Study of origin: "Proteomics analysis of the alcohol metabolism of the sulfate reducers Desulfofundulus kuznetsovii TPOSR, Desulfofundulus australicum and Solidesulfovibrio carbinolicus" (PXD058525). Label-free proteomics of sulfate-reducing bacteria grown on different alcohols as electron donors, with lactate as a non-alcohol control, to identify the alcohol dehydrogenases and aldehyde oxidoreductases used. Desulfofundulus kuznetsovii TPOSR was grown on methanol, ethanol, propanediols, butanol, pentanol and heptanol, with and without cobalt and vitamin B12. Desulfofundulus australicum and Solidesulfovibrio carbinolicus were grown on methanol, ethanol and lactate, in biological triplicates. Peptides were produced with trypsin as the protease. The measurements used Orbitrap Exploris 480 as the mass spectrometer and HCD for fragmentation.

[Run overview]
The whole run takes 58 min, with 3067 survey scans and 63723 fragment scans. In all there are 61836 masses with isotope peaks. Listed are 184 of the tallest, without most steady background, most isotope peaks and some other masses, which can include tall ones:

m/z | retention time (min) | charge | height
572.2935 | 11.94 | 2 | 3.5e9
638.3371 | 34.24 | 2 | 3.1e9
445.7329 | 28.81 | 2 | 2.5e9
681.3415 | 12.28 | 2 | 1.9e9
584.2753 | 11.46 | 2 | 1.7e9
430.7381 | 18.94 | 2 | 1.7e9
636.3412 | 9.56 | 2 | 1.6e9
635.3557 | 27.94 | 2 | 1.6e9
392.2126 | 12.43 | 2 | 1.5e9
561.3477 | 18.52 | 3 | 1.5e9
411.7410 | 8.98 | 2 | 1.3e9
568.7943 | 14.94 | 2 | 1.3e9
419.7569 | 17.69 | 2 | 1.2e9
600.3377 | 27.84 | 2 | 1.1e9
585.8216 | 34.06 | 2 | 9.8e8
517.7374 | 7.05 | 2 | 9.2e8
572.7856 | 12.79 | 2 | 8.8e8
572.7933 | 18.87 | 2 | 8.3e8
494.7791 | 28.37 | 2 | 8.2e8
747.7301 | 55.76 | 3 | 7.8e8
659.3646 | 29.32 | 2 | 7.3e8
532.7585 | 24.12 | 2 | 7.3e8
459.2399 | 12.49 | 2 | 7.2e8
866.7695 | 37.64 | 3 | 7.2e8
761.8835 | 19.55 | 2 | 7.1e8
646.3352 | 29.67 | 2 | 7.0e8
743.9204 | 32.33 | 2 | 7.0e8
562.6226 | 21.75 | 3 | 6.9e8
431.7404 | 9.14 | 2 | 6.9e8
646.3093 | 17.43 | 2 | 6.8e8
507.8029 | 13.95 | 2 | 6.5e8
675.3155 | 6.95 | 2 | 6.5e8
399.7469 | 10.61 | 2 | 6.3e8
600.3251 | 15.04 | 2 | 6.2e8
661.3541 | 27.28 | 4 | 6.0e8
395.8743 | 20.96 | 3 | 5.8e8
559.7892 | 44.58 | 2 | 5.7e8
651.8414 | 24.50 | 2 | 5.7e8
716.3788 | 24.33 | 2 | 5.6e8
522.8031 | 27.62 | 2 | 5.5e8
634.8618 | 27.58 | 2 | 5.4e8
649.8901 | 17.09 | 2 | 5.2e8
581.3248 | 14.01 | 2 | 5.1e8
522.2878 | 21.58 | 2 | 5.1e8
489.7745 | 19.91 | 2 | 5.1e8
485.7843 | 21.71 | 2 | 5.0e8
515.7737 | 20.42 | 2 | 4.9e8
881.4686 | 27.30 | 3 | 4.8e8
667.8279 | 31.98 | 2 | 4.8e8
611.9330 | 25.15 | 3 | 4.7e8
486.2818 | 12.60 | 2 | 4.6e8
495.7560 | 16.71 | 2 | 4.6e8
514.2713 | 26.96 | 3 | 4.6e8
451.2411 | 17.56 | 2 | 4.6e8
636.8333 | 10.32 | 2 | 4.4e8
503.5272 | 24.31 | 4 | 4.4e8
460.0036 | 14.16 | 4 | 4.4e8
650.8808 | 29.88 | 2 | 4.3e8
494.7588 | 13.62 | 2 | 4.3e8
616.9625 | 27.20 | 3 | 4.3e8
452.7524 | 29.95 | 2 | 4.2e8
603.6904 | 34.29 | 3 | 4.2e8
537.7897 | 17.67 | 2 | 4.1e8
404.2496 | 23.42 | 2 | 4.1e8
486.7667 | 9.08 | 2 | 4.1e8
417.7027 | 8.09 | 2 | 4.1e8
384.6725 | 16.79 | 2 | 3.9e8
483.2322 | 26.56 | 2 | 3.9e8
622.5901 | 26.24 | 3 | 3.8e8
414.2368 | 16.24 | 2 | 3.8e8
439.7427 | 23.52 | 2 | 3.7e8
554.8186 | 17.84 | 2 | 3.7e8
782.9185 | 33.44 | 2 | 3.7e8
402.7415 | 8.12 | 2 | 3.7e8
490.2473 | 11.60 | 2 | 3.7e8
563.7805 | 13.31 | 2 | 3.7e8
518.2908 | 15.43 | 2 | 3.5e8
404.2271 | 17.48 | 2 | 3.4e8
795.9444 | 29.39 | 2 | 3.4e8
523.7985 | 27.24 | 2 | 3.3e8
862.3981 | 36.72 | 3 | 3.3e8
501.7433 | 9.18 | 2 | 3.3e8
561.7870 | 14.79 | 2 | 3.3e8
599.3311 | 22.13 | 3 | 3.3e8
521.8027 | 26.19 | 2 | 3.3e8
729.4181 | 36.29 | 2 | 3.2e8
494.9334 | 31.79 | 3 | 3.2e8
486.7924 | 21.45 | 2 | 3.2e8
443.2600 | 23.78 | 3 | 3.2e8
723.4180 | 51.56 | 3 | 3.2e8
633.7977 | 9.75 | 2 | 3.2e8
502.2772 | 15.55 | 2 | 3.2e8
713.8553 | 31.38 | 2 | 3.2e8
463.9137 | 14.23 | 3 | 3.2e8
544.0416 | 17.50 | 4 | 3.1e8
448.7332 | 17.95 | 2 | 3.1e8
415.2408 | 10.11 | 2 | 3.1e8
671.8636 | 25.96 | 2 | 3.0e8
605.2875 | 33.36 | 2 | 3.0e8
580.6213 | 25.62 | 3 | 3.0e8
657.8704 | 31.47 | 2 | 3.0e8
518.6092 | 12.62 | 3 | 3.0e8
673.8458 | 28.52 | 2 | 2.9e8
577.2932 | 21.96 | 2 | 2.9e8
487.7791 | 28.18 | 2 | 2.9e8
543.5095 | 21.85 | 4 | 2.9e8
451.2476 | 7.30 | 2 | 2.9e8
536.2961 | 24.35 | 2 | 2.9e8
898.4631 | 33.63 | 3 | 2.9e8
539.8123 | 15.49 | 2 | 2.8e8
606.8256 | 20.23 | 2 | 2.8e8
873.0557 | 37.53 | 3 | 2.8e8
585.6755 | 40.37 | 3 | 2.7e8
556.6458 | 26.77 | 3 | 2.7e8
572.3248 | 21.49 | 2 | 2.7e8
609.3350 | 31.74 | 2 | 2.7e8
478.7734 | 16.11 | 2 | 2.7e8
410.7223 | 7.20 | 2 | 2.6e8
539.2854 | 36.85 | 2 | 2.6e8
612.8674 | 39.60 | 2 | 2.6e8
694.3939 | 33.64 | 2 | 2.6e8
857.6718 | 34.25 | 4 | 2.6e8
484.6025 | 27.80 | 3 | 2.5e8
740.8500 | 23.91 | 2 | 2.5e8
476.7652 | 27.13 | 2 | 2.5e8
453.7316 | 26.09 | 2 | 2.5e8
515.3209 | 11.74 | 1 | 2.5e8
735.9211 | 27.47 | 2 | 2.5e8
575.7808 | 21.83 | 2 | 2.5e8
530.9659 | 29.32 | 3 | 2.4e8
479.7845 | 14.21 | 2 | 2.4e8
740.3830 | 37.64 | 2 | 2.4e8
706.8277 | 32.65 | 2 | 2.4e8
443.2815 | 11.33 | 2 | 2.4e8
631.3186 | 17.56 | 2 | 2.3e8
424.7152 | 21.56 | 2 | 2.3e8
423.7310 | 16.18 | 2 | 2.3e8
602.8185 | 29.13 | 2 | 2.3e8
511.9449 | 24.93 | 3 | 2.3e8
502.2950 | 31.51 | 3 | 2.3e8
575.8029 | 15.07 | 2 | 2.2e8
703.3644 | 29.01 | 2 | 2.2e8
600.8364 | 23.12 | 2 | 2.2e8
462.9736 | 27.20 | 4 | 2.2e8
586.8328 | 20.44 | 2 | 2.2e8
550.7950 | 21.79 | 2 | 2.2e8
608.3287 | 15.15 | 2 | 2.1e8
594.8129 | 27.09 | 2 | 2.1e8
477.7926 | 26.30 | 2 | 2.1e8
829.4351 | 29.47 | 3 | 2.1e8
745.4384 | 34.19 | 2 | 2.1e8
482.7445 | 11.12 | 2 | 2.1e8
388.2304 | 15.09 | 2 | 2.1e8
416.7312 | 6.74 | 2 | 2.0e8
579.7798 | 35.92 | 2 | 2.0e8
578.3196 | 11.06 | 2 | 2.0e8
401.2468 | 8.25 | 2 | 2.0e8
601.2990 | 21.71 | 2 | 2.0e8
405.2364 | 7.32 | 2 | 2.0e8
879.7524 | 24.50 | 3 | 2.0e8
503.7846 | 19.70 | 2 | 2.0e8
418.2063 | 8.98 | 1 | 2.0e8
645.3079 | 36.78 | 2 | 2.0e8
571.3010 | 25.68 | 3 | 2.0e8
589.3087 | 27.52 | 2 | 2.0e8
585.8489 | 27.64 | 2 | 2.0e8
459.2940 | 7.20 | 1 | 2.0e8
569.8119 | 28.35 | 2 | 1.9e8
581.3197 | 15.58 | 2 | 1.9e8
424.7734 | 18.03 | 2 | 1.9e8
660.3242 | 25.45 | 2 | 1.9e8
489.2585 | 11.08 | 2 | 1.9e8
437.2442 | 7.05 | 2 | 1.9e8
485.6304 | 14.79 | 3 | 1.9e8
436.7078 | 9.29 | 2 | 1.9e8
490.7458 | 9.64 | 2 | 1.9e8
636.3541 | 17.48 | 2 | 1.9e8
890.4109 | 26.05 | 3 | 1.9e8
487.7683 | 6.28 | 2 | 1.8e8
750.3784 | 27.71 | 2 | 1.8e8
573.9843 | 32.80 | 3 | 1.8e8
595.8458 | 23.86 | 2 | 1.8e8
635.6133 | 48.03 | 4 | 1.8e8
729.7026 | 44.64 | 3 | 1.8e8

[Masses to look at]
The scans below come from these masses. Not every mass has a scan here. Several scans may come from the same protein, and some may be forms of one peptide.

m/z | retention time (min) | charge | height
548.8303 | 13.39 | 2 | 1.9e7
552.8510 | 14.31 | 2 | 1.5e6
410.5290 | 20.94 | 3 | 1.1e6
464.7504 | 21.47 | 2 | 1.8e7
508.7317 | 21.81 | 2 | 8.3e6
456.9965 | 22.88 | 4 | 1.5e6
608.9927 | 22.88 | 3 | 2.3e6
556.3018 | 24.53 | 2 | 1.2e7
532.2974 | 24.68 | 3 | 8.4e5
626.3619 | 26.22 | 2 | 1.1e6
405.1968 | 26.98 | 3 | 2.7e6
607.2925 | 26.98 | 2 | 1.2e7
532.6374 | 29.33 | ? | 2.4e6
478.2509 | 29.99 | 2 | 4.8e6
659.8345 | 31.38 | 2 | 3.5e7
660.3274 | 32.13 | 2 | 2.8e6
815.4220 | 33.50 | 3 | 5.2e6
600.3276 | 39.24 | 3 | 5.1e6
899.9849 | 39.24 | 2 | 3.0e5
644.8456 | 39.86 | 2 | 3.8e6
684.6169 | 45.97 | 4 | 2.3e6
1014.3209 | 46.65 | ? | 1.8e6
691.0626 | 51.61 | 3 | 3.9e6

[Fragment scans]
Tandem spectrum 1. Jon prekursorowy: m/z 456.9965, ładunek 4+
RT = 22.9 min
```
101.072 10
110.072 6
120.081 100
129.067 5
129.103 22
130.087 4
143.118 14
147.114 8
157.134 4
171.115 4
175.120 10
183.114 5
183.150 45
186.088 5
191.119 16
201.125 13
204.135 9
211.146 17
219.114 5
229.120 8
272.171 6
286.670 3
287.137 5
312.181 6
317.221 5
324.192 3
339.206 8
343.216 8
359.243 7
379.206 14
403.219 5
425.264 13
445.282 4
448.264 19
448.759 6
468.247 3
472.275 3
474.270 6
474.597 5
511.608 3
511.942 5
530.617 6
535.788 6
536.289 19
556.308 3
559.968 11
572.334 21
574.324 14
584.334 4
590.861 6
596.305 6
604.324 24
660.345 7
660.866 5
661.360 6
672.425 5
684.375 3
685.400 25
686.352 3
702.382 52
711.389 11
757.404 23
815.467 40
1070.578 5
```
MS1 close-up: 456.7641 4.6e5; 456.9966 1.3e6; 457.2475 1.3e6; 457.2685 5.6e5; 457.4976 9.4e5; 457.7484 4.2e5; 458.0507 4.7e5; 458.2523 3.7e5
Top candidate: FAGQTIHGQKPWDLAR
Assignment confidence: 0.99
What each peak is:
101.072,immonium Q
110.072,immonium H
120.081,immonium F
129.067,int. AG
175.120,y1
186.088,int. GQ
191.119,a2
201.125,int. DL-CO
219.114,b2
229.120,int. DL
287.137,int. GQT
359.243,y3
379.206,y6++
403.219,y10+++
474.270,y4
474.597,y12+++
535.788,y9++
536.289,y14+++
559.968,y15+++
604.324,y10++
660.345,y5
660.866,y11++
702.382,y12-H2O++
711.389,y12++
757.404,y6
1070.578,y9

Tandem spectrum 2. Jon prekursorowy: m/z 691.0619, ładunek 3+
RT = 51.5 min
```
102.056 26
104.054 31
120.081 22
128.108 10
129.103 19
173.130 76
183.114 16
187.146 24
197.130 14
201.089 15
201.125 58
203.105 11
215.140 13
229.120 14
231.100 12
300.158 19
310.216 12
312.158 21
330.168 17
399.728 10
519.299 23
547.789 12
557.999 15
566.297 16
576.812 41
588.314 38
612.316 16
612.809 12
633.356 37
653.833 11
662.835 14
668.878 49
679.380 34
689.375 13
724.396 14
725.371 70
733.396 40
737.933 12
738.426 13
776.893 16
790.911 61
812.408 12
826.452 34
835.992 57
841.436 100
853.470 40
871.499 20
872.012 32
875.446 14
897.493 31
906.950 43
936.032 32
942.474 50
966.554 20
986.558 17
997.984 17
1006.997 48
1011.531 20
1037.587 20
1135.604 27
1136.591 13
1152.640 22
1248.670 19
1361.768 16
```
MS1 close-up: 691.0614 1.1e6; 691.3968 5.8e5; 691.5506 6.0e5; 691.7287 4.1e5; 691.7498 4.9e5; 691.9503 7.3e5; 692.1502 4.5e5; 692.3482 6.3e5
Top candidate: VTEAPVILLFLADREAWK
Assignment confidence: 0.99
What each peak is:
102.056,immonium E
120.081,immonium F
129.103,y1-H2O
173.130,a2
183.114,b2-H2O
201.125,b2
300.158,int. LAD
310.216,int. PVI
312.158,b3-H2O
330.168,b3
689.375,y5
737.933,y12++
835.992,y14++
875.446,y7
936.032,y16++
986.558,y17++
1135.604,y9
1248.670,y10
1361.768,y11
Apparently also in the isolation window: TIVHDLFANTETVEAMTDEALDALKHGEVQR (5+, m/z 691.55): b2 215.140, b5 566.297, y5 588.314, b6 679.380, y6 725.371, b7 826.452, y7 853.470, b8 897.493, y8 966.554, b9 1011.531, y9 1037.587

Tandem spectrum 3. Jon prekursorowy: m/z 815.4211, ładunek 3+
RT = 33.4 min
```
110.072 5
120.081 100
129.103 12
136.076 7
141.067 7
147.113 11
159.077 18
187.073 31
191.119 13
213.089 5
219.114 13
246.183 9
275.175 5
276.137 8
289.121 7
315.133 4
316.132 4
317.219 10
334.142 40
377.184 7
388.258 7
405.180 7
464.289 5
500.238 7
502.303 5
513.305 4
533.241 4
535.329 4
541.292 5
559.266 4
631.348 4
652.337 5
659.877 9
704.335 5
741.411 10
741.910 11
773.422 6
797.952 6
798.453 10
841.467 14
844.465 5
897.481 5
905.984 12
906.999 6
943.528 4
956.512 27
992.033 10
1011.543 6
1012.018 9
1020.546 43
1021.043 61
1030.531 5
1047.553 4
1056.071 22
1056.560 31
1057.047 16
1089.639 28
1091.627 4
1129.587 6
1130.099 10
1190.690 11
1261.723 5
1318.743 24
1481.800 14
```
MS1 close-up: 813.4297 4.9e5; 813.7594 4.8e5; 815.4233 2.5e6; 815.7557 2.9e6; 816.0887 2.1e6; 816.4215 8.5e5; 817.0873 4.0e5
Top candidate: GEFAGATESLYGATPDKTLAFAVK
Assignment confidence: 0.99
What each peak is:
120.081,immonium F
129.103,y1-H2O
136.076,immonium Y
147.113,y1
159.077,a2
187.073,b2
191.119,int. FA-CO
213.089,int. PD
219.114,int. FA
246.183,y2
276.137,int. FAG
316.132,b3-H2O
317.219,y3
334.142,b3
377.184,a4
405.180,b4
464.289,y4
533.241,b6
535.329,y5
659.877,y13++
741.411,y14++
741.910,y14++ iso1
797.952,y15++
798.453,y15++ iso1
841.467,y16++
897.481,y17-NH3++
905.984,y17++
956.512,y18++
992.033,y19++
1011.543,y20-H2O++
1012.018,y20-NH3++
1020.546,y20++
1021.043,y20++ iso1
1047.553,y21-NH3++
1056.071,y21++
1089.639,y10
1129.587,y22++
1130.099,y22++ iso1
1190.690,y11
1261.723,y12
1318.743,y13
1481.800,y14

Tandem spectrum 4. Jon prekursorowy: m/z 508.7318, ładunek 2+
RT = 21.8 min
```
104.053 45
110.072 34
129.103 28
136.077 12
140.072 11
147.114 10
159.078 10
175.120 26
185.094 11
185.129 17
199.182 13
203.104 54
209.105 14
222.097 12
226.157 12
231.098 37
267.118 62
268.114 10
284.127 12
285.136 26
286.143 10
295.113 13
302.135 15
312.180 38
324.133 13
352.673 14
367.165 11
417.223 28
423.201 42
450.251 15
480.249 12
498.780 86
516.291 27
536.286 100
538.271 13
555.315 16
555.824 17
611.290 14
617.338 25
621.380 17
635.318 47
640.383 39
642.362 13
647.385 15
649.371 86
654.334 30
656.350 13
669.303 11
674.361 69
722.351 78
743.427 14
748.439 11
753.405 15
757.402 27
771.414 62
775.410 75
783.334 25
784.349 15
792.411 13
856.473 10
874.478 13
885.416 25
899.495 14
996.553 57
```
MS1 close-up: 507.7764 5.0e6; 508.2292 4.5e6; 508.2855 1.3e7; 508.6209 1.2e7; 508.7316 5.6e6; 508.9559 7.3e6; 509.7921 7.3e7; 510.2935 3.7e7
Top candidate: MYSPSFER
Assignment confidence: 0.99
What each peak is:
104.053,immonium M
136.077,immonium Y
175.120,y1
267.118,a2
295.113,b2
352.673,y6-H2O++
635.318,y5
722.351,y6
885.416,y7
Apparently also in the isolation window: HADVLLVTGTVNQR (3+, m/z 508.29): b2 209.105, b3 324.133, y3 417.223, b4 423.201, y4 516.291, b5 536.286, y5 617.338, b6 649.371, y6 674.361, b7 748.439, y7 775.410, y8 874.478

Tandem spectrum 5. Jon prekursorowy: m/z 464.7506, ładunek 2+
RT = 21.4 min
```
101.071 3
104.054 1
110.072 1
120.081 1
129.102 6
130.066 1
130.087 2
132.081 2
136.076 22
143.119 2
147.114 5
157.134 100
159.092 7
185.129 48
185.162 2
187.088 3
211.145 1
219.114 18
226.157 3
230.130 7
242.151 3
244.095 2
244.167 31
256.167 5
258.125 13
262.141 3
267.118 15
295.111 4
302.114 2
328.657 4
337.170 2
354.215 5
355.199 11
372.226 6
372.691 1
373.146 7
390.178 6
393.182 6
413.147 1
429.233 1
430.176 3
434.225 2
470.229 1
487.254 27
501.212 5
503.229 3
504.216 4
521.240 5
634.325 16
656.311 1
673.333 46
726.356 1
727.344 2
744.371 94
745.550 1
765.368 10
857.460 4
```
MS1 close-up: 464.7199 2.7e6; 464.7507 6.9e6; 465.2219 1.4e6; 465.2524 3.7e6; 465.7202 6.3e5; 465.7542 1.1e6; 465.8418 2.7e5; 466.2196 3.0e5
Top candidate: ALAWDQPK
Assignment confidence: 0.99
What each peak is:
101.071,immonium Q
129.102,y1-H2O
130.087,y1-NH3
147.114,y1
157.134,a2
159.092,immonium W
185.129,b2
226.157,y2-H2O
230.130,int. AW-CO
244.095,int. DQ
244.167,y2
256.167,b3
258.125,int. AW
302.114,int. WD
328.657,y5-NH3++
337.170,y5++
354.215,y3-H2O
355.199,y3-NH3
372.226,y3
372.691,y6++
429.233,y7++
430.176,int. WDQ
470.229,y4-NH3
487.254,y4
501.212,int. AWDQ
656.311,y5-NH3
673.333,y5
726.356,y6-H2O
727.344,y6-NH3
744.371,y6
857.460,y7
Apparently also in the isolation window: YMIQMDK (2+, m/z 464.72): y2 262.141, b2 295.111, y3 393.182, y4 521.240, y5 634.325, y6 765.368

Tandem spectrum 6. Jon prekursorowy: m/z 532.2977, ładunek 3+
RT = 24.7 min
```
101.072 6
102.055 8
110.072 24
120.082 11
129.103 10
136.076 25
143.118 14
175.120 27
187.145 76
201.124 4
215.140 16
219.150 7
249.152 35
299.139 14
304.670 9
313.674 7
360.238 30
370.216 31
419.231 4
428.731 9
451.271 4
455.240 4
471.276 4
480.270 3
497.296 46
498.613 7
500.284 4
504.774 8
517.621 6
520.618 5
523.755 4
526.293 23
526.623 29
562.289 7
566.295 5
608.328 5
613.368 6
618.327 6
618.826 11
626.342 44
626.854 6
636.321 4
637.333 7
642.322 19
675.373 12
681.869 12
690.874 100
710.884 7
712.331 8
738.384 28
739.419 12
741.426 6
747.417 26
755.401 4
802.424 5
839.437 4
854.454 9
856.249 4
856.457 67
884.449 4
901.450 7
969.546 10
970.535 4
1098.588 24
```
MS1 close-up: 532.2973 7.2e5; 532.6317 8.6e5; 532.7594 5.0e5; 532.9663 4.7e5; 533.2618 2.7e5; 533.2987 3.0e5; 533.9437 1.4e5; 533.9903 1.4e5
Top candidate: no peptide assigned

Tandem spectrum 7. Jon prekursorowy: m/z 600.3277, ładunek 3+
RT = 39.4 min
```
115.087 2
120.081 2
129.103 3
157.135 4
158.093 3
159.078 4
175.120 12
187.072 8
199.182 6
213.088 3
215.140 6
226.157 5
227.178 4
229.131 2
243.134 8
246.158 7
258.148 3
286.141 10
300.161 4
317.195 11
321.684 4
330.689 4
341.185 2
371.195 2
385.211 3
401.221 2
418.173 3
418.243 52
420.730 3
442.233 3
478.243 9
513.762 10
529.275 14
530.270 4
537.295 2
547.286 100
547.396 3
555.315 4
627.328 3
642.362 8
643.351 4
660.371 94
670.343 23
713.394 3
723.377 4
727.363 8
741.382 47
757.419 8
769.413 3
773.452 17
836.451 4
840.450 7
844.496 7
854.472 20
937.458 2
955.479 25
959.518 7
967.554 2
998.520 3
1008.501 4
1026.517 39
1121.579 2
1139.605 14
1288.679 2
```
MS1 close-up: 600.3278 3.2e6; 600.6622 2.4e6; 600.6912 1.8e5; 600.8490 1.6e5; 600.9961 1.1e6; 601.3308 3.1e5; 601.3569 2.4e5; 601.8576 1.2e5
Top candidate: ADVPKDTLDALLETAAR
Assignment confidence: 0.99
What each peak is:
158.093,y1-NH3
159.078,a2
175.120,y1
187.072,b2
199.182,int. LL-CO
215.140,int. TL
226.157,int. PK
227.178,int. LL
229.131,y2-NH3
243.134,int. LE
246.158,y2
258.148,a3
286.141,b3
317.195,y3
321.684,y6-H2O++
330.689,y6++
341.185,int. PKD
401.221,y4-NH3
418.243,y4
420.730,b8++
442.233,int. PKDT
478.243,b9++
513.762,b10++
529.275,y5-H2O
547.286,y5
555.315,int. PKDTL
642.362,y6-H2O
643.351,y6-NH3
660.371,y6
670.343,int. PKDTLD
727.363,b7
757.419,y14++
773.452,y7
840.450,b8
844.496,y8
955.479,b9
959.518,y9
998.520,a10
1008.501,b10-H2O
1026.517,b10
1139.605,b11
1288.679,y12

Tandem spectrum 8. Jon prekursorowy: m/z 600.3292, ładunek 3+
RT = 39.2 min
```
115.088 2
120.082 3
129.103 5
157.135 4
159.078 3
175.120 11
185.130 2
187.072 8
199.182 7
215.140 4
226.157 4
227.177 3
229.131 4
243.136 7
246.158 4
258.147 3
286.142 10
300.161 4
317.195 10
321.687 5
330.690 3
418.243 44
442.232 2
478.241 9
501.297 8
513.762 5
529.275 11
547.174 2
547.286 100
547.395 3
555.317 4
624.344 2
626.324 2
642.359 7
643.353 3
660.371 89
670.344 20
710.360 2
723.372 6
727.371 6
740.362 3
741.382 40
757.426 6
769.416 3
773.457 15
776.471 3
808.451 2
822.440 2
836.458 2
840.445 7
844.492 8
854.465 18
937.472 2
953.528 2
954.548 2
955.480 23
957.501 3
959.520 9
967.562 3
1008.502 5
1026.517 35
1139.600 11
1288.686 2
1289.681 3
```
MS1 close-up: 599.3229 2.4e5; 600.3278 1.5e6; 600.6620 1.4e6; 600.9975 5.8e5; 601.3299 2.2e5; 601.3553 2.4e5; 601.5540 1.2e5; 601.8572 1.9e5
Same precursor as scan 7 and at about the same time. Shared peaks include that scan's y5, y6, y6++, y7, y8, y9, y12 and y14++.
Top candidate: ADVPKDTLDALLETAAR
Assignment confidence: 0.99
What each peak is:
157.135,int. AL-CO
159.078,a2
175.120,y1
185.130,int. AL
187.072,b2
199.182,int. LL-CO
215.140,int. TL
226.157,int. PK
227.177,int. LL
229.131,y2-NH3
243.136,int. LE
246.158,y2
258.147,a3
286.142,b3
317.195,y3
321.687,y6-H2O++
330.690,y6++
418.243,y4
442.232,int. PKDT
478.241,b9++
513.762,b10++
529.275,y5-H2O
547.286,y5
555.317,int. PKDTL
626.324,b6
642.359,y6-H2O
660.371,y6
670.344,int. PKDTLD
727.371,b7
757.426,y14++
773.457,y7
822.440,b8-H2O
840.445,b8
844.492,y8
937.472,b9-H2O
955.480,b9
959.520,y9
1008.502,b10-H2O
1026.517,b10
1139.600,b11
1288.686,y12
1289.681,y12 iso1

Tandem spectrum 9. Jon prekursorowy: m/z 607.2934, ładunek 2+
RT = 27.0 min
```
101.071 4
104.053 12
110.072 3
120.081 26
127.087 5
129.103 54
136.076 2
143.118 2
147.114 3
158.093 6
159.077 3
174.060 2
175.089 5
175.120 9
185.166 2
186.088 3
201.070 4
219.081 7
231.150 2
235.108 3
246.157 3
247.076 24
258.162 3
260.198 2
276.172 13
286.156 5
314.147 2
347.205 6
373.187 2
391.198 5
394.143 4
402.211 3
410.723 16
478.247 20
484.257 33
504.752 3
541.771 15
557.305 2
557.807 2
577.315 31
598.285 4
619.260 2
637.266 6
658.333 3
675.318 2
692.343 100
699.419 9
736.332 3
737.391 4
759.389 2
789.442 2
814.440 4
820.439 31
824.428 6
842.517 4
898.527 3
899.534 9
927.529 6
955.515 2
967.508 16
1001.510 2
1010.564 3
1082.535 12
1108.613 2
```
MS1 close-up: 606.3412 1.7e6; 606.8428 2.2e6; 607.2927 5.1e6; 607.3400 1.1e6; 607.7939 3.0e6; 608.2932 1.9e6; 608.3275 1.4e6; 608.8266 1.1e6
Top candidate: MDFKDVMTAR
Assignment confidence: 0.99
What each peak is:
104.053,immonium M
120.081,immonium F
158.093,y1-NH3
175.120,y1
219.081,a2
246.157,y2
247.076,b2
276.172,int. FK
347.205,y3
391.198,int. DFK
394.143,b3
402.211,y7-NH3++
410.723,y7++
478.247,y4
484.257,y8++
541.771,y9++
577.315,y5
598.285,parent-H2O++
619.260,b5-H2O
637.266,b5
675.318,y6-NH3
692.343,y6
736.332,b6
820.439,y7
967.508,y8
1082.535,y9

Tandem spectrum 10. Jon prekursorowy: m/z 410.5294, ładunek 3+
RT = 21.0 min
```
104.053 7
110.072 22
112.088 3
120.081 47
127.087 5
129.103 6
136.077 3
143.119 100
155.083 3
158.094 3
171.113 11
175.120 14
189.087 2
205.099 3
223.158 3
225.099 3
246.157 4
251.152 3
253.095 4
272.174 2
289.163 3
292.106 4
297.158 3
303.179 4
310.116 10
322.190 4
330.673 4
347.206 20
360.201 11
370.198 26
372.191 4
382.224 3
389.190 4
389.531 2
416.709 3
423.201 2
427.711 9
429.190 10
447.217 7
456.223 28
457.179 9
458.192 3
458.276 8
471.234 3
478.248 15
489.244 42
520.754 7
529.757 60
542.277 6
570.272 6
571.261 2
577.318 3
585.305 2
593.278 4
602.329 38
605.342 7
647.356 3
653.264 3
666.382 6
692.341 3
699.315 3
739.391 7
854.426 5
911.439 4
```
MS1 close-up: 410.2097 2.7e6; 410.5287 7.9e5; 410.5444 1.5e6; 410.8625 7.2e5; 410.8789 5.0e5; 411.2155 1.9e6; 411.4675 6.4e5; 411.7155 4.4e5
Relative to scan 9, the neutral mass is about 15.99 Da heavier. The peaks in common include scan 9's y1, y2, y3, y4, y5 and y6. Shifted by that mass: that scan's b5 to 653.264.
Top candidate: M(ox)DFKDVMTAR
Assignment confidence: 0.99
What each peak is:
104.053,immonium M
112.088,immonium R-NH3
120.081,immonium F
158.094,y1-NH3
175.120,y1
246.157,y2
289.163,y5++
347.206,y3
478.248,y4
577.318,y5
653.264,b5
692.341,y6
Apparently also in the isolation window: GIFGDHIEANR (3+, m/z 410.21): b2 171.113, y3 360.201, y4 489.244, y5 602.329, y6 739.391, y8 911.439

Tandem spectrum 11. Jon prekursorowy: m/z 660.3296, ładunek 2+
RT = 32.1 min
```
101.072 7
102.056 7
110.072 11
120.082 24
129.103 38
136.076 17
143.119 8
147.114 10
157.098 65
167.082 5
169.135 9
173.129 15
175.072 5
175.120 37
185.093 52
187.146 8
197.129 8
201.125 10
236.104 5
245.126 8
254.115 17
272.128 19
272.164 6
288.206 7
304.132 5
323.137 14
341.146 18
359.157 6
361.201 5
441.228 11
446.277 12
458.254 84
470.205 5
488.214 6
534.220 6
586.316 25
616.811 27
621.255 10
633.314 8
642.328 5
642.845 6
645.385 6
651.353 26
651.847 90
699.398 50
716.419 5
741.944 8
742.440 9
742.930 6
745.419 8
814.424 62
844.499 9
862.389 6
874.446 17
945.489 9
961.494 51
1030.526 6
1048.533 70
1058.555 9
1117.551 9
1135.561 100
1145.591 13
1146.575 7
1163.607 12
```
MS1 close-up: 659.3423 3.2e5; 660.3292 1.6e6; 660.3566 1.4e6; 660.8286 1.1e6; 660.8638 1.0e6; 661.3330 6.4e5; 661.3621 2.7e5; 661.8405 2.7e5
Top candidate: SPSSFN(deam)LQPWR
Assignment confidence: 0.99
What each peak is:
101.072,immonium Q
120.082,immonium F
157.098,a2
167.082,b2-H2O
175.072,int. SS
175.120,y1
185.093,b2
254.115,b3-H2O
272.128,b3
341.146,b4-H2O
359.157,b4
361.201,y2
441.228,y3-NH3
458.254,y3
488.214,b5-H2O
534.220,int. PSSFN(deam)
586.316,y4
616.811,y10++
621.255,b6
699.398,y5
814.424,y6
961.494,y7
1030.526,y8-H2O
1048.533,y8
1117.551,y9-H2O
1135.561,y9

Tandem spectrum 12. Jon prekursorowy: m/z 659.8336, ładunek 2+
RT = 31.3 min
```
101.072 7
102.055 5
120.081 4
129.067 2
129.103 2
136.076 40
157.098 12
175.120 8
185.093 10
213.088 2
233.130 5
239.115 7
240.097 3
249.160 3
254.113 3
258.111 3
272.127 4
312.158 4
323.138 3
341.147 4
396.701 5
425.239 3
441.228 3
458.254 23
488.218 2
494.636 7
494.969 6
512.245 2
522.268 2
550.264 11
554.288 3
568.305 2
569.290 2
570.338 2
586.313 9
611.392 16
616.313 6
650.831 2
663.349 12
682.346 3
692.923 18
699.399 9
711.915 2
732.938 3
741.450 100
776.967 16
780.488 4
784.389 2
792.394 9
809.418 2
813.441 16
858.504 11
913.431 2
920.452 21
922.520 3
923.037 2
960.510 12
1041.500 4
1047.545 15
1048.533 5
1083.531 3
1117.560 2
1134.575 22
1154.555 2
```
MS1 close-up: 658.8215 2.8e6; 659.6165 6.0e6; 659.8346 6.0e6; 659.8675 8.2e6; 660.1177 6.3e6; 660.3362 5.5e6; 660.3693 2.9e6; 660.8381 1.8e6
Compared with scan 11, this peptide measures about 0.99 Da lighter. The peaks in common include that scan's b2, b3, y1, y3, y4 and y5. Moved by the same mass, divided by the ion's charge: scan 11's y6 to 813.441, y7 to 960.510, y8 to 1047.545, y9 to 1134.575, y10++ to 616.313.
Top candidate: SPSSFNLQPWR
Assignment confidence: 0.99
What each peak is:
101.072,immonium Q
120.081,immonium F
157.098,a2
175.120,y1
185.093,b2
254.113,b3-H2O
272.127,b3
341.147,b4-H2O
441.228,y3-NH3
458.254,y3
488.218,b5-H2O
568.305,y4-H2O
569.290,y4-NH3
586.313,y4
616.313,y10++
650.831,parent-H2O++
699.399,y5
813.441,y6
960.510,y7
1047.545,y8
1134.575,y9

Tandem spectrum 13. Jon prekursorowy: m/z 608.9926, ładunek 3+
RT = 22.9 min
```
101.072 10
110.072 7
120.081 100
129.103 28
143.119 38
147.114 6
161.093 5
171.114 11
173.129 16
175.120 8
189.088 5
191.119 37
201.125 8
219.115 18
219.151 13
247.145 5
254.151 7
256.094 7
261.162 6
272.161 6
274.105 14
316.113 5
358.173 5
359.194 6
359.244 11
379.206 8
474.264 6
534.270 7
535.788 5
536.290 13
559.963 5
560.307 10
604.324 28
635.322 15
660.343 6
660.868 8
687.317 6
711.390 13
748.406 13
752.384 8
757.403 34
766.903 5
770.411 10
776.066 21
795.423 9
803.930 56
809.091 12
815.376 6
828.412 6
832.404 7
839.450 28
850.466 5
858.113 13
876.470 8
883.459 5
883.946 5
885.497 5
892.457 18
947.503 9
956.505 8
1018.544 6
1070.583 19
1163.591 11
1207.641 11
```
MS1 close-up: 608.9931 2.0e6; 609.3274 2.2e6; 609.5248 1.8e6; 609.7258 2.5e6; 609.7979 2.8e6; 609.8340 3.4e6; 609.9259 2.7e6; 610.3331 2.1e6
The same neutral mass as scan 1, in a different charge state and at about the same time. The peaks in common include that scan's y6, y6++, y9, y9++, y10++, y11++, y12++ and y14+++.
Top candidate: FAGQTIHGQKPWDLAR
Assignment confidence: 0.99
What each peak is:
101.072,immonium Q
110.072,immonium H
120.081,immonium F
175.120,y1
191.119,a2
219.115,b2
358.173,int. AGQT
359.244,y3
379.206,y6++
474.264,y4
535.788,y9++
536.290,y14+++
604.324,y10++
660.343,y5
660.868,y11++
711.390,y12++
757.403,y6
766.903,y13-NH3++
795.423,y14-NH3++
803.930,y14++
839.450,y15++
885.497,y7
1070.583,y9
1207.641,y10
Apparently also in the isolation window: LSAAQITGMQAK (2+, m/z 609.83): y1 147.114, b2 201.125, b3 272.161, y5 534.270, y6 635.322, y7 748.406, y8 876.470, y9 947.503, y10 1018.544

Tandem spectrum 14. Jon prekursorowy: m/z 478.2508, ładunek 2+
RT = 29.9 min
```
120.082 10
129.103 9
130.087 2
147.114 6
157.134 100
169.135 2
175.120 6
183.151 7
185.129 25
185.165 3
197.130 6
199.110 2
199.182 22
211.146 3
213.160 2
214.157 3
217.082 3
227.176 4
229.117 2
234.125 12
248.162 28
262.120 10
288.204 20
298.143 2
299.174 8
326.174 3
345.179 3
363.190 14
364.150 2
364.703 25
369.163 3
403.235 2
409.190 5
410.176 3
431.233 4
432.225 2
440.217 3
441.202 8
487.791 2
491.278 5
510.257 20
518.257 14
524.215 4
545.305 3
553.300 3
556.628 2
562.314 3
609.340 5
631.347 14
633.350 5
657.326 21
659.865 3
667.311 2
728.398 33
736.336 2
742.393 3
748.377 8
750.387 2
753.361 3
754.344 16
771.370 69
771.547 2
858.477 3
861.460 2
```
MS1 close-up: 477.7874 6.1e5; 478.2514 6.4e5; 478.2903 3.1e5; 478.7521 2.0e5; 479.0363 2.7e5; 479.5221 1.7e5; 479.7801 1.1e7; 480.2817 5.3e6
Top candidate: AINFFDTK
Assignment confidence: 0.99
What each peak is:
120.082,immonium F
129.103,y1-H2O
130.087,y1-NH3
147.114,y1
157.134,a2
185.129,b2
217.082,int. DT
234.125,int. NF-CO
248.162,y2
262.120,int. NF
299.174,b3
345.179,y3-H2O
363.190,y3
364.150,int. FDT
409.190,int. NFF
410.176,int. FFD
510.257,y4
524.215,int. NFFD
657.326,y5
753.361,y6-H2O
754.344,y6-NH3
771.370,y6

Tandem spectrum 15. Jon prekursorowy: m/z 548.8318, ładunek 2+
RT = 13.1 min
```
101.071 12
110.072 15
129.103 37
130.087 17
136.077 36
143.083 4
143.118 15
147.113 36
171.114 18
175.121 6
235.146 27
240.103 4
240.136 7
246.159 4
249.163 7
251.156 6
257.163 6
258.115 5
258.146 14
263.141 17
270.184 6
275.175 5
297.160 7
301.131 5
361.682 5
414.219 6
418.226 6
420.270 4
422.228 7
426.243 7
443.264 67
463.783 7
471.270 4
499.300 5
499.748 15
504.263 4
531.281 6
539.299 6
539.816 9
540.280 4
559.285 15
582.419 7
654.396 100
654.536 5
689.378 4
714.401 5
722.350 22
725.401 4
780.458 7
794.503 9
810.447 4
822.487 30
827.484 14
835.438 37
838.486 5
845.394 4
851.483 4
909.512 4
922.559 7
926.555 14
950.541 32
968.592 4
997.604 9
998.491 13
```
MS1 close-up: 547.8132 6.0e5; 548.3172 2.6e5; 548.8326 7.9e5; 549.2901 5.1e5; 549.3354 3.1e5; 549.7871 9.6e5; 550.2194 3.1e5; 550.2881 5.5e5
Top candidate: VAVLRDPAQK
Assignment confidence: 0.99
What each peak is:
101.071,immonium Q
129.103,y1-H2O
130.087,y1-NH3
143.118,a2
147.113,y1
171.114,b2
257.163,y2-H2O
258.146,y2-NH3
270.184,b3
275.175,y2
297.160,int. PAQ
426.243,y4-NH3
443.264,y4
463.783,y8++
499.300,y9++
539.816,parent-H2O++
540.280,y5-H2O
654.396,b6
714.401,y6
810.447,y7-NH3
822.487,b8
827.484,y7
909.512,y8-NH3
922.559,a9
926.555,y8
950.541,b9
997.604,y9

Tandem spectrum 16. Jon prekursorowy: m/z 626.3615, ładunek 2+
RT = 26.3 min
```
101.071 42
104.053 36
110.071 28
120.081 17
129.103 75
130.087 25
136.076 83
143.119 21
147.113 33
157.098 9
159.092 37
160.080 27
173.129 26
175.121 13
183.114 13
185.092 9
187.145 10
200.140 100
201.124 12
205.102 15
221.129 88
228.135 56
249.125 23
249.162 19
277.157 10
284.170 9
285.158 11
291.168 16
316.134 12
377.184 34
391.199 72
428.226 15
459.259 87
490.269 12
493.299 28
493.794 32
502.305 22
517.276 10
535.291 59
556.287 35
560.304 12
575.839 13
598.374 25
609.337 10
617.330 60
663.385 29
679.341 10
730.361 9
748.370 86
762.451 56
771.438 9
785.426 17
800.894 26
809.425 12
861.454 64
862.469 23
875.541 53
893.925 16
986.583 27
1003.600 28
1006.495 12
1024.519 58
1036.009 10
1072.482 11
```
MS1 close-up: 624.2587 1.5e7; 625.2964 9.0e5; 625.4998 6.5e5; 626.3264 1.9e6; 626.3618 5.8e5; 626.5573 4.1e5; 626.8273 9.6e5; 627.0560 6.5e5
Top candidate: TFQIVKPFGSK
Assignment confidence: 0.99
What each peak is:
101.071,immonium Q
120.081,immonium F
129.103,y1-H2O
130.087,y1-NH3
147.113,y1
221.129,a2
249.125,b2
291.168,y3
377.184,b3
490.269,b4
493.299,y9-H2O++
493.794,y9-NH3++
502.305,y9++
517.276,y5-H2O
535.291,y5
575.839,y10++
663.385,y6
762.451,y7
875.541,y8
1003.600,y9
Apparently also in the isolation window: NLYIMGTPASGK (2+, m/z 626.33): b2 228.135, b3 391.199, y5 459.259, y6 560.304, y7 617.330, y8 748.370, y9 861.454, y10 1024.519

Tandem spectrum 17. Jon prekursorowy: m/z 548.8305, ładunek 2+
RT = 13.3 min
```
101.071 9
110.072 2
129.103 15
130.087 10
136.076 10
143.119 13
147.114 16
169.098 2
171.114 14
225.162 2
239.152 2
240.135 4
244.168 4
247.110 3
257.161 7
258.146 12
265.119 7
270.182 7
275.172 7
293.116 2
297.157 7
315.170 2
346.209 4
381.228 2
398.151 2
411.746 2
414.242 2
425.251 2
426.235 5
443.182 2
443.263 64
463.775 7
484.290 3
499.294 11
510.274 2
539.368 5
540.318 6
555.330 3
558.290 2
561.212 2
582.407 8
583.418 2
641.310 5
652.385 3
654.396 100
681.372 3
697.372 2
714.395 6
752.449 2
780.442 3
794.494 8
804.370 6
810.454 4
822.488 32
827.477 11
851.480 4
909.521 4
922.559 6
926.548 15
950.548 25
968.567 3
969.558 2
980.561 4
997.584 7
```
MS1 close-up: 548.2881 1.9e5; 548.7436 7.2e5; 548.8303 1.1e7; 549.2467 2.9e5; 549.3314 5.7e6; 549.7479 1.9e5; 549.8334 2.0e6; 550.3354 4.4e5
The same precursor as scan 15 and at about the same time. Recurring here: that scan's y2, y4, y6, y7, y8, y8++, y9 and y9++.
Top candidate: VAVLRDPAQK
Assignment confidence: 0.99
What each peak is:
101.071,immonium Q
129.103,y1-H2O
130.087,y1-NH3
143.119,a2
147.114,y1
169.098,int. PA
171.114,b2
257.161,y2-H2O
258.146,y2-NH3
270.182,b3
275.172,y2
297.157,int. PAQ
346.209,y3
411.746,b8++
414.242,y7++
425.251,y4-H2O
426.235,y4-NH3
443.263,y4
463.775,y8++
484.290,int. VLRD
499.294,y9++
539.368,b5
540.318,parent-NH3++
558.290,y5
654.396,b6
697.372,y6-NH3
714.395,y6
794.494,a8
810.454,y7-NH3
822.488,b8
827.477,y7
909.521,y8-NH3
926.548,y8
950.548,b9
980.561,y9-NH3
997.584,y9

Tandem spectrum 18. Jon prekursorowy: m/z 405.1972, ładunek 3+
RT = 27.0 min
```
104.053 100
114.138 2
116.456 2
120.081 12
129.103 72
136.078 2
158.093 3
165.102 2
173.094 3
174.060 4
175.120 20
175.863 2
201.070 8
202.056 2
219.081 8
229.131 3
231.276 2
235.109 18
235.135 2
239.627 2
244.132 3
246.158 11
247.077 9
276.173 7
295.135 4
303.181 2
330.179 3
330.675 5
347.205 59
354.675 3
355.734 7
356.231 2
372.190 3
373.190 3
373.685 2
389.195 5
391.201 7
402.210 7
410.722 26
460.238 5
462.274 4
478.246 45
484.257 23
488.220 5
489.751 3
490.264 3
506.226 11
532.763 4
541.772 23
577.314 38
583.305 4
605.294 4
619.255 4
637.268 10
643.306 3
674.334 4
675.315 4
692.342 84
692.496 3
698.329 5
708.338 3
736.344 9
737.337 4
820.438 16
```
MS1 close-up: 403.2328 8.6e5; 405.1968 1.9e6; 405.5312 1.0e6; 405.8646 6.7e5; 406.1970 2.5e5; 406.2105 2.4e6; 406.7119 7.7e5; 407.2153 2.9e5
The same neutral mass as scan 9, in a different charge state and at about the same time. Recurring here: scan 9's y3, y4, y5, y6, y7, y7++, y8++ and y9++.
Top candidate: MDFKDVMTAR
Assignment confidence: 0.99
What each peak is:
104.053,immonium M
120.081,immonium F
158.093,y1-NH3
165.102,y3-H2O++
173.094,int. TA
175.120,y1
219.081,a2
229.131,y2-NH3
239.627,y4++
244.132,int. KD
246.158,y2
247.077,b2
276.173,int. FK
330.179,y3-NH3
347.205,y3
391.201,int. DFK
402.210,y7-NH3++
410.722,y7++
460.238,y4-H2O
478.246,y4
484.257,y8++
506.226,int. DFKD
532.763,y9-H2O++
541.772,y9++
577.314,y5
619.255,b5-H2O
637.268,b5
674.334,y6-H2O
675.315,y6-NH3
692.342,y6
820.438,y7

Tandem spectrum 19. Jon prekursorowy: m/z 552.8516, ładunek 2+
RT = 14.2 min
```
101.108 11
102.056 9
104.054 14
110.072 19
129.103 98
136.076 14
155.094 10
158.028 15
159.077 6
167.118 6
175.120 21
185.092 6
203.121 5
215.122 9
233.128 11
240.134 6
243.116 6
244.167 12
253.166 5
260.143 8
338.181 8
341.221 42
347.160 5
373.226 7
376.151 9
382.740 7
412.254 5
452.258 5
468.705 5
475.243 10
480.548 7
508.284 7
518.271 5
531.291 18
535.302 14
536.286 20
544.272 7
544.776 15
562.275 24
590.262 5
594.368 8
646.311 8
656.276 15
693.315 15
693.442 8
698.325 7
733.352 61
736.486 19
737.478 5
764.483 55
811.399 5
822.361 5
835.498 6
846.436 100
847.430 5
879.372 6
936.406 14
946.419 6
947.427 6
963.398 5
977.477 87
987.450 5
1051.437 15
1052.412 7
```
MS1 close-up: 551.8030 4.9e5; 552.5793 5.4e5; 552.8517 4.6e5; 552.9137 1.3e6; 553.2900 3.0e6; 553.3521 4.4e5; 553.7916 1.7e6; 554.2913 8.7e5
Top candidate: LRPGVAVAPPK
Assignment confidence: 0.90
What each peak is:
101.108,immonium K
129.103,y1-H2O
244.167,y2
253.166,b2-NH3
341.221,y3
382.740,b8++
412.254,y4
594.368,b6
693.442,b7
736.486,a8
764.483,b8
835.498,y9
Apparently also in the isolation window: KMISDNLER (2+, m/z 553.29): y1 175.120, b2 260.143, b3 373.226, y4 531.291, y5 646.311, y6 733.352, y7 846.436, y8 977.477

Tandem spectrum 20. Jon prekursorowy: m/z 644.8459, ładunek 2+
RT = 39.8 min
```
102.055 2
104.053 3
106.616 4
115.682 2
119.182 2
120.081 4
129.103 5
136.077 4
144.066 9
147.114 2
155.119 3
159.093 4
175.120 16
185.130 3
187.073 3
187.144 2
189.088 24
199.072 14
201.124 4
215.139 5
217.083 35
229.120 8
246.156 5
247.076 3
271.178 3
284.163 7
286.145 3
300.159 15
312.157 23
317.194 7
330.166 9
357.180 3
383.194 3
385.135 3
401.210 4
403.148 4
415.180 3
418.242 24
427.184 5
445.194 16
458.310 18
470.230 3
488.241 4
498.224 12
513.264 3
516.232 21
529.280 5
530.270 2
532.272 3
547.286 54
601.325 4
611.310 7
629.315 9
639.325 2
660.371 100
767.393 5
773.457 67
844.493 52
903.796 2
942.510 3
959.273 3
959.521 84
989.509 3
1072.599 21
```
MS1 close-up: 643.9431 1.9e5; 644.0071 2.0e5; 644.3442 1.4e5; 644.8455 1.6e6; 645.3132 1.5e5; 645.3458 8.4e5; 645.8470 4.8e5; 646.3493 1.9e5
Relative to scan 7, this peptide measures about 510.28 Da lighter. Shared peaks include that scan's y2, y3, y4, y5, y6, y7, y8 and y9. Shifted by that mass: scan 7's b7 to 217.083 (b2 here), b8 to 330.166 (b3 here), b9 to 445.194 (b4 here), b10 to 516.232 (b5 here), b11 to 629.315 (b6 here).
Top candidate: DTLDALLETAAR
Assignment confidence: 0.99
What each peak is:
102.055,immonium E
175.120,y1
185.130,int. AL
187.073,int. DA
187.144,int. TL-CO
189.088,a2
199.072,b2-H2O
201.124,int. LD-CO
215.139,int. TL
217.083,b2
229.120,int. LD
246.156,y2
300.159,int. LDA
312.157,b3-H2O
317.194,y3
330.166,b3
401.210,y4-NH3
418.242,y4
427.184,b4-H2O
445.194,b4
488.241,a5
498.224,b5-H2O
516.232,b5
529.280,y5-H2O
547.286,y5
601.325,a6
611.310,b6-H2O
629.315,b6
660.371,y6
773.457,y7
844.493,y8
959.521,y9
1072.599,y10

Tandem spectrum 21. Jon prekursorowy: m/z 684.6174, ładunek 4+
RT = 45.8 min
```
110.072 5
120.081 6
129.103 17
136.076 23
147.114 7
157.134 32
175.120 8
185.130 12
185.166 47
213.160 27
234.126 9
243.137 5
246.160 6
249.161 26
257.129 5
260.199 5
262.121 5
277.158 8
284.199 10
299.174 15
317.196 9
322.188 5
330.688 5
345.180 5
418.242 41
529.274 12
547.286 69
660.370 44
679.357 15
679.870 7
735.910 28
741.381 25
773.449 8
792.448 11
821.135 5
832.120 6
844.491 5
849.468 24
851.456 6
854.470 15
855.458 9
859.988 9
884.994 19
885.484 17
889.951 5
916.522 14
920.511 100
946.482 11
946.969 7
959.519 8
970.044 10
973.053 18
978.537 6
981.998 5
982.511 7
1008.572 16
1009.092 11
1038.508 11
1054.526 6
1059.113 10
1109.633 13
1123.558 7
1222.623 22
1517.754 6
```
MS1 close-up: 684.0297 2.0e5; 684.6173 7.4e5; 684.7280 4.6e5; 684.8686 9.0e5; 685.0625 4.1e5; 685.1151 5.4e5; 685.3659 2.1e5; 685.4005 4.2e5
Relative to scan 8, the neutral mass is about 936.47 Da heavier. Recurring here: that scan's y3, y4, y5, y6, y6++, y7, y8 and y9. Moved by the same mass, divided by the ion's charge: that scan's b2 to 1123.558 (b10 here), b3 to 1222.623 (b11 here), b9++ to 946.482 (b17++ here), b10++ to 981.998 (b18++ here).
Top candidate: AINFFDTKADVPKDTLDALLETAAR
Assignment confidence: 0.99
What each peak is:
120.081,immonium F
157.134,a2
175.120,y1
185.130,b2
246.160,y2
299.174,b3
317.196,y3
330.688,y6++
345.180,int. DTK
418.242,y4
529.274,y5-H2O
547.286,y5
660.370,y6
773.449,y7
844.491,y8
855.458,y16-H2O++
946.482,b17++
959.519,y9
981.998,b18++
1123.558,b10
1222.623,b11

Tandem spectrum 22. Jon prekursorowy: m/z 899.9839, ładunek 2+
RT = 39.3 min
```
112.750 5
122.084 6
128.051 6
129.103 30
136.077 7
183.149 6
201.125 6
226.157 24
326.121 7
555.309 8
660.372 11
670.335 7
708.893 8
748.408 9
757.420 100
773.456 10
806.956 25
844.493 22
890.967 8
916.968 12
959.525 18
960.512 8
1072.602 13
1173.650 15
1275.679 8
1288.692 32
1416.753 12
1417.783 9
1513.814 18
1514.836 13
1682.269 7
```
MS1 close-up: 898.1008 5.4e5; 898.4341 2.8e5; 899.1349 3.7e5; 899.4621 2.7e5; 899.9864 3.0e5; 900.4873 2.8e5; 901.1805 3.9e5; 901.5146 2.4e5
The same neutral mass as scan 7, in a different charge state and at about the same time. Recurring here: that scan's y6, y7, y8, y9, y12 and y14++.
Top candidate: ADVPKDTLDALLETAAR
Assignment confidence: 0.99
What each peak is:
226.157,int. PK
660.372,y6
708.893,y13++
748.408,y14-H2O++
757.420,y14++
773.456,y7
806.956,y15++
844.493,y8
890.967,parent-H2O++
959.525,y9
1072.602,y10
1173.650,y11
1288.692,y12
1416.753,y13
1513.814,y14

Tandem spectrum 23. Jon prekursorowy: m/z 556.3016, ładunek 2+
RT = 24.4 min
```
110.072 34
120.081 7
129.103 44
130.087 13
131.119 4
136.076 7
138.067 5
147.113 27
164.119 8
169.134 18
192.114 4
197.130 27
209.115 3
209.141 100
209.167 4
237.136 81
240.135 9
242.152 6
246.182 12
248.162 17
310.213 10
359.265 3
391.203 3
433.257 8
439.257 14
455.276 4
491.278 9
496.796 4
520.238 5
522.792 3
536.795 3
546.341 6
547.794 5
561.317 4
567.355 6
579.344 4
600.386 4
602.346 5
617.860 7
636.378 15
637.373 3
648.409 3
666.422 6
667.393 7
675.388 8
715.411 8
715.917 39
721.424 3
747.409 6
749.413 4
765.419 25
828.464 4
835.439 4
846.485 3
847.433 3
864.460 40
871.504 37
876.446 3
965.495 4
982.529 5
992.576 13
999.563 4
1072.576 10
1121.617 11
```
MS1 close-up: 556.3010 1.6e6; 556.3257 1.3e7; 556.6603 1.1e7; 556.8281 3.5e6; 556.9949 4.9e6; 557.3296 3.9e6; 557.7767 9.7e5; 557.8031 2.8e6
Relative to scan 14, this peptide measures about 156.10 Da heavier. Shared peaks include scan 14's y1 and y2. Moved by the same mass: that scan's b3 to 455.276 (b4 here).
Top candidate: RAINFFDTK
Assignment confidence: 0.75
Close rivals: something unlisted (0.25)
What each peak is:
120.081,immonium F
129.103,y1-H2O
130.087,y1-NH3
147.113,y1
248.162,y2
455.276,b4
547.794,parent-NH3++
602.346,b5
721.424,a6
749.413,b6
965.495,b8
Apparently also in the isolation window: HVPVIEKVEGGYLVK (3+, m/z 556.33): b2 237.136, y2 246.182, y3 359.265, b4 433.257, b5 546.341, y6 636.378, b6 675.388, y7 765.419

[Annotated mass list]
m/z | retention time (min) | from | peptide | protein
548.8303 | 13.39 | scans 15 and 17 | VAVLRDPAQK | Nitroreductase family protein (A0A4P6HKA1)
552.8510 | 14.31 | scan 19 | LRPGVAVAPPK | Nitroreductase family protein (A0A4P6HKA1)
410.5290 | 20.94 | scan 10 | M(ox)DFKDVMTAR | Nitroreductase family protein (A0A4P6HKA1)
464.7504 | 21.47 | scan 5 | ALAWDQPK | Nitroreductase family protein (A0A4P6HKA1)
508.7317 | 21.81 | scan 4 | MYSPSFER | Nitroreductase family protein (A0A4P6HKA1)
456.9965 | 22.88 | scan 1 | FAGQTIHGQKPWDLAR | ABC transporter ATP-binding protein (A0A4P6HLW9)
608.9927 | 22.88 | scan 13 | FAGQTIHGQKPWDLAR | ABC transporter ATP-binding protein (A0A4P6HLW9)
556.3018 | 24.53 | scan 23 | RAINFFDTK (uncertain) | Nitroreductase family protein (A0A4P6HKA1), if the peptide is right
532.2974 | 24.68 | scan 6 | no label | -
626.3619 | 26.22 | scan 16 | TFQIVKPFGSK | ABC transporter ATP-binding protein (A0A4P6HLW9)
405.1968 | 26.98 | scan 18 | MDFKDVMTAR | Nitroreductase family protein (A0A4P6HKA1)
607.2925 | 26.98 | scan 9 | MDFKDVMTAR | Nitroreductase family protein (A0A4P6HKA1)
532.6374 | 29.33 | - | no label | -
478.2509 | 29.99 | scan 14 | AINFFDTK | Nitroreductase family protein (A0A4P6HKA1)
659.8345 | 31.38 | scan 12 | SPSSFNLQPWR | Nitroreductase family protein (A0A4P6HKA1)
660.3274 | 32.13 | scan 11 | SPSSFN(deam)LQPWR | Nitroreductase family protein (A0A4P6HKA1)
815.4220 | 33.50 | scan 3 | GEFAGATESLYGATPDKTLAFAVK | Nitroreductase family protein (A0A4P6HKA1)
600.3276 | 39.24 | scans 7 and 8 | ADVPKDTLDALLETAAR | Nitroreductase family protein (A0A4P6HKA1)
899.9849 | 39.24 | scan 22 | ADVPKDTLDALLETAAR | Nitroreductase family protein (A0A4P6HKA1)
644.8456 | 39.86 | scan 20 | DTLDALLETAAR | Nitroreductase family protein (A0A4P6HKA1)
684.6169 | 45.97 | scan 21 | AINFFDTKADVPKDTLDALLETAAR | Nitroreductase family protein (A0A4P6HKA1)
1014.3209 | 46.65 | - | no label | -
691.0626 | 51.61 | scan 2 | VTEAPVILLFLADREAWK | Nitroreductase family protein (A0A4P6HKA1)

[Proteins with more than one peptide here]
- Scans 1, 13 and 16: 2 peptides of ABC transporter ATP-binding protein (C3Y92_10920, A0A4P6HLW9, Solidesulfovibrio carbinolicus). These scans cover residues 63-78 and 84-94 of its 242 residues.
- Scans 2, 3, 4, 5, 7, 8, 9, 10, 11, 12, 14, 15, 17, 18, 19, 20, 21 and 22: 12 peptides of Nitroreductase family protein (C3Y92_03150, A0A4P6HKA1, Solidesulfovibrio carbinolicus). These scans cover residues 1-10, 12-57, 62-95, 112-135 and 187-197 of its 212 residues. Scan 23 may belong here too.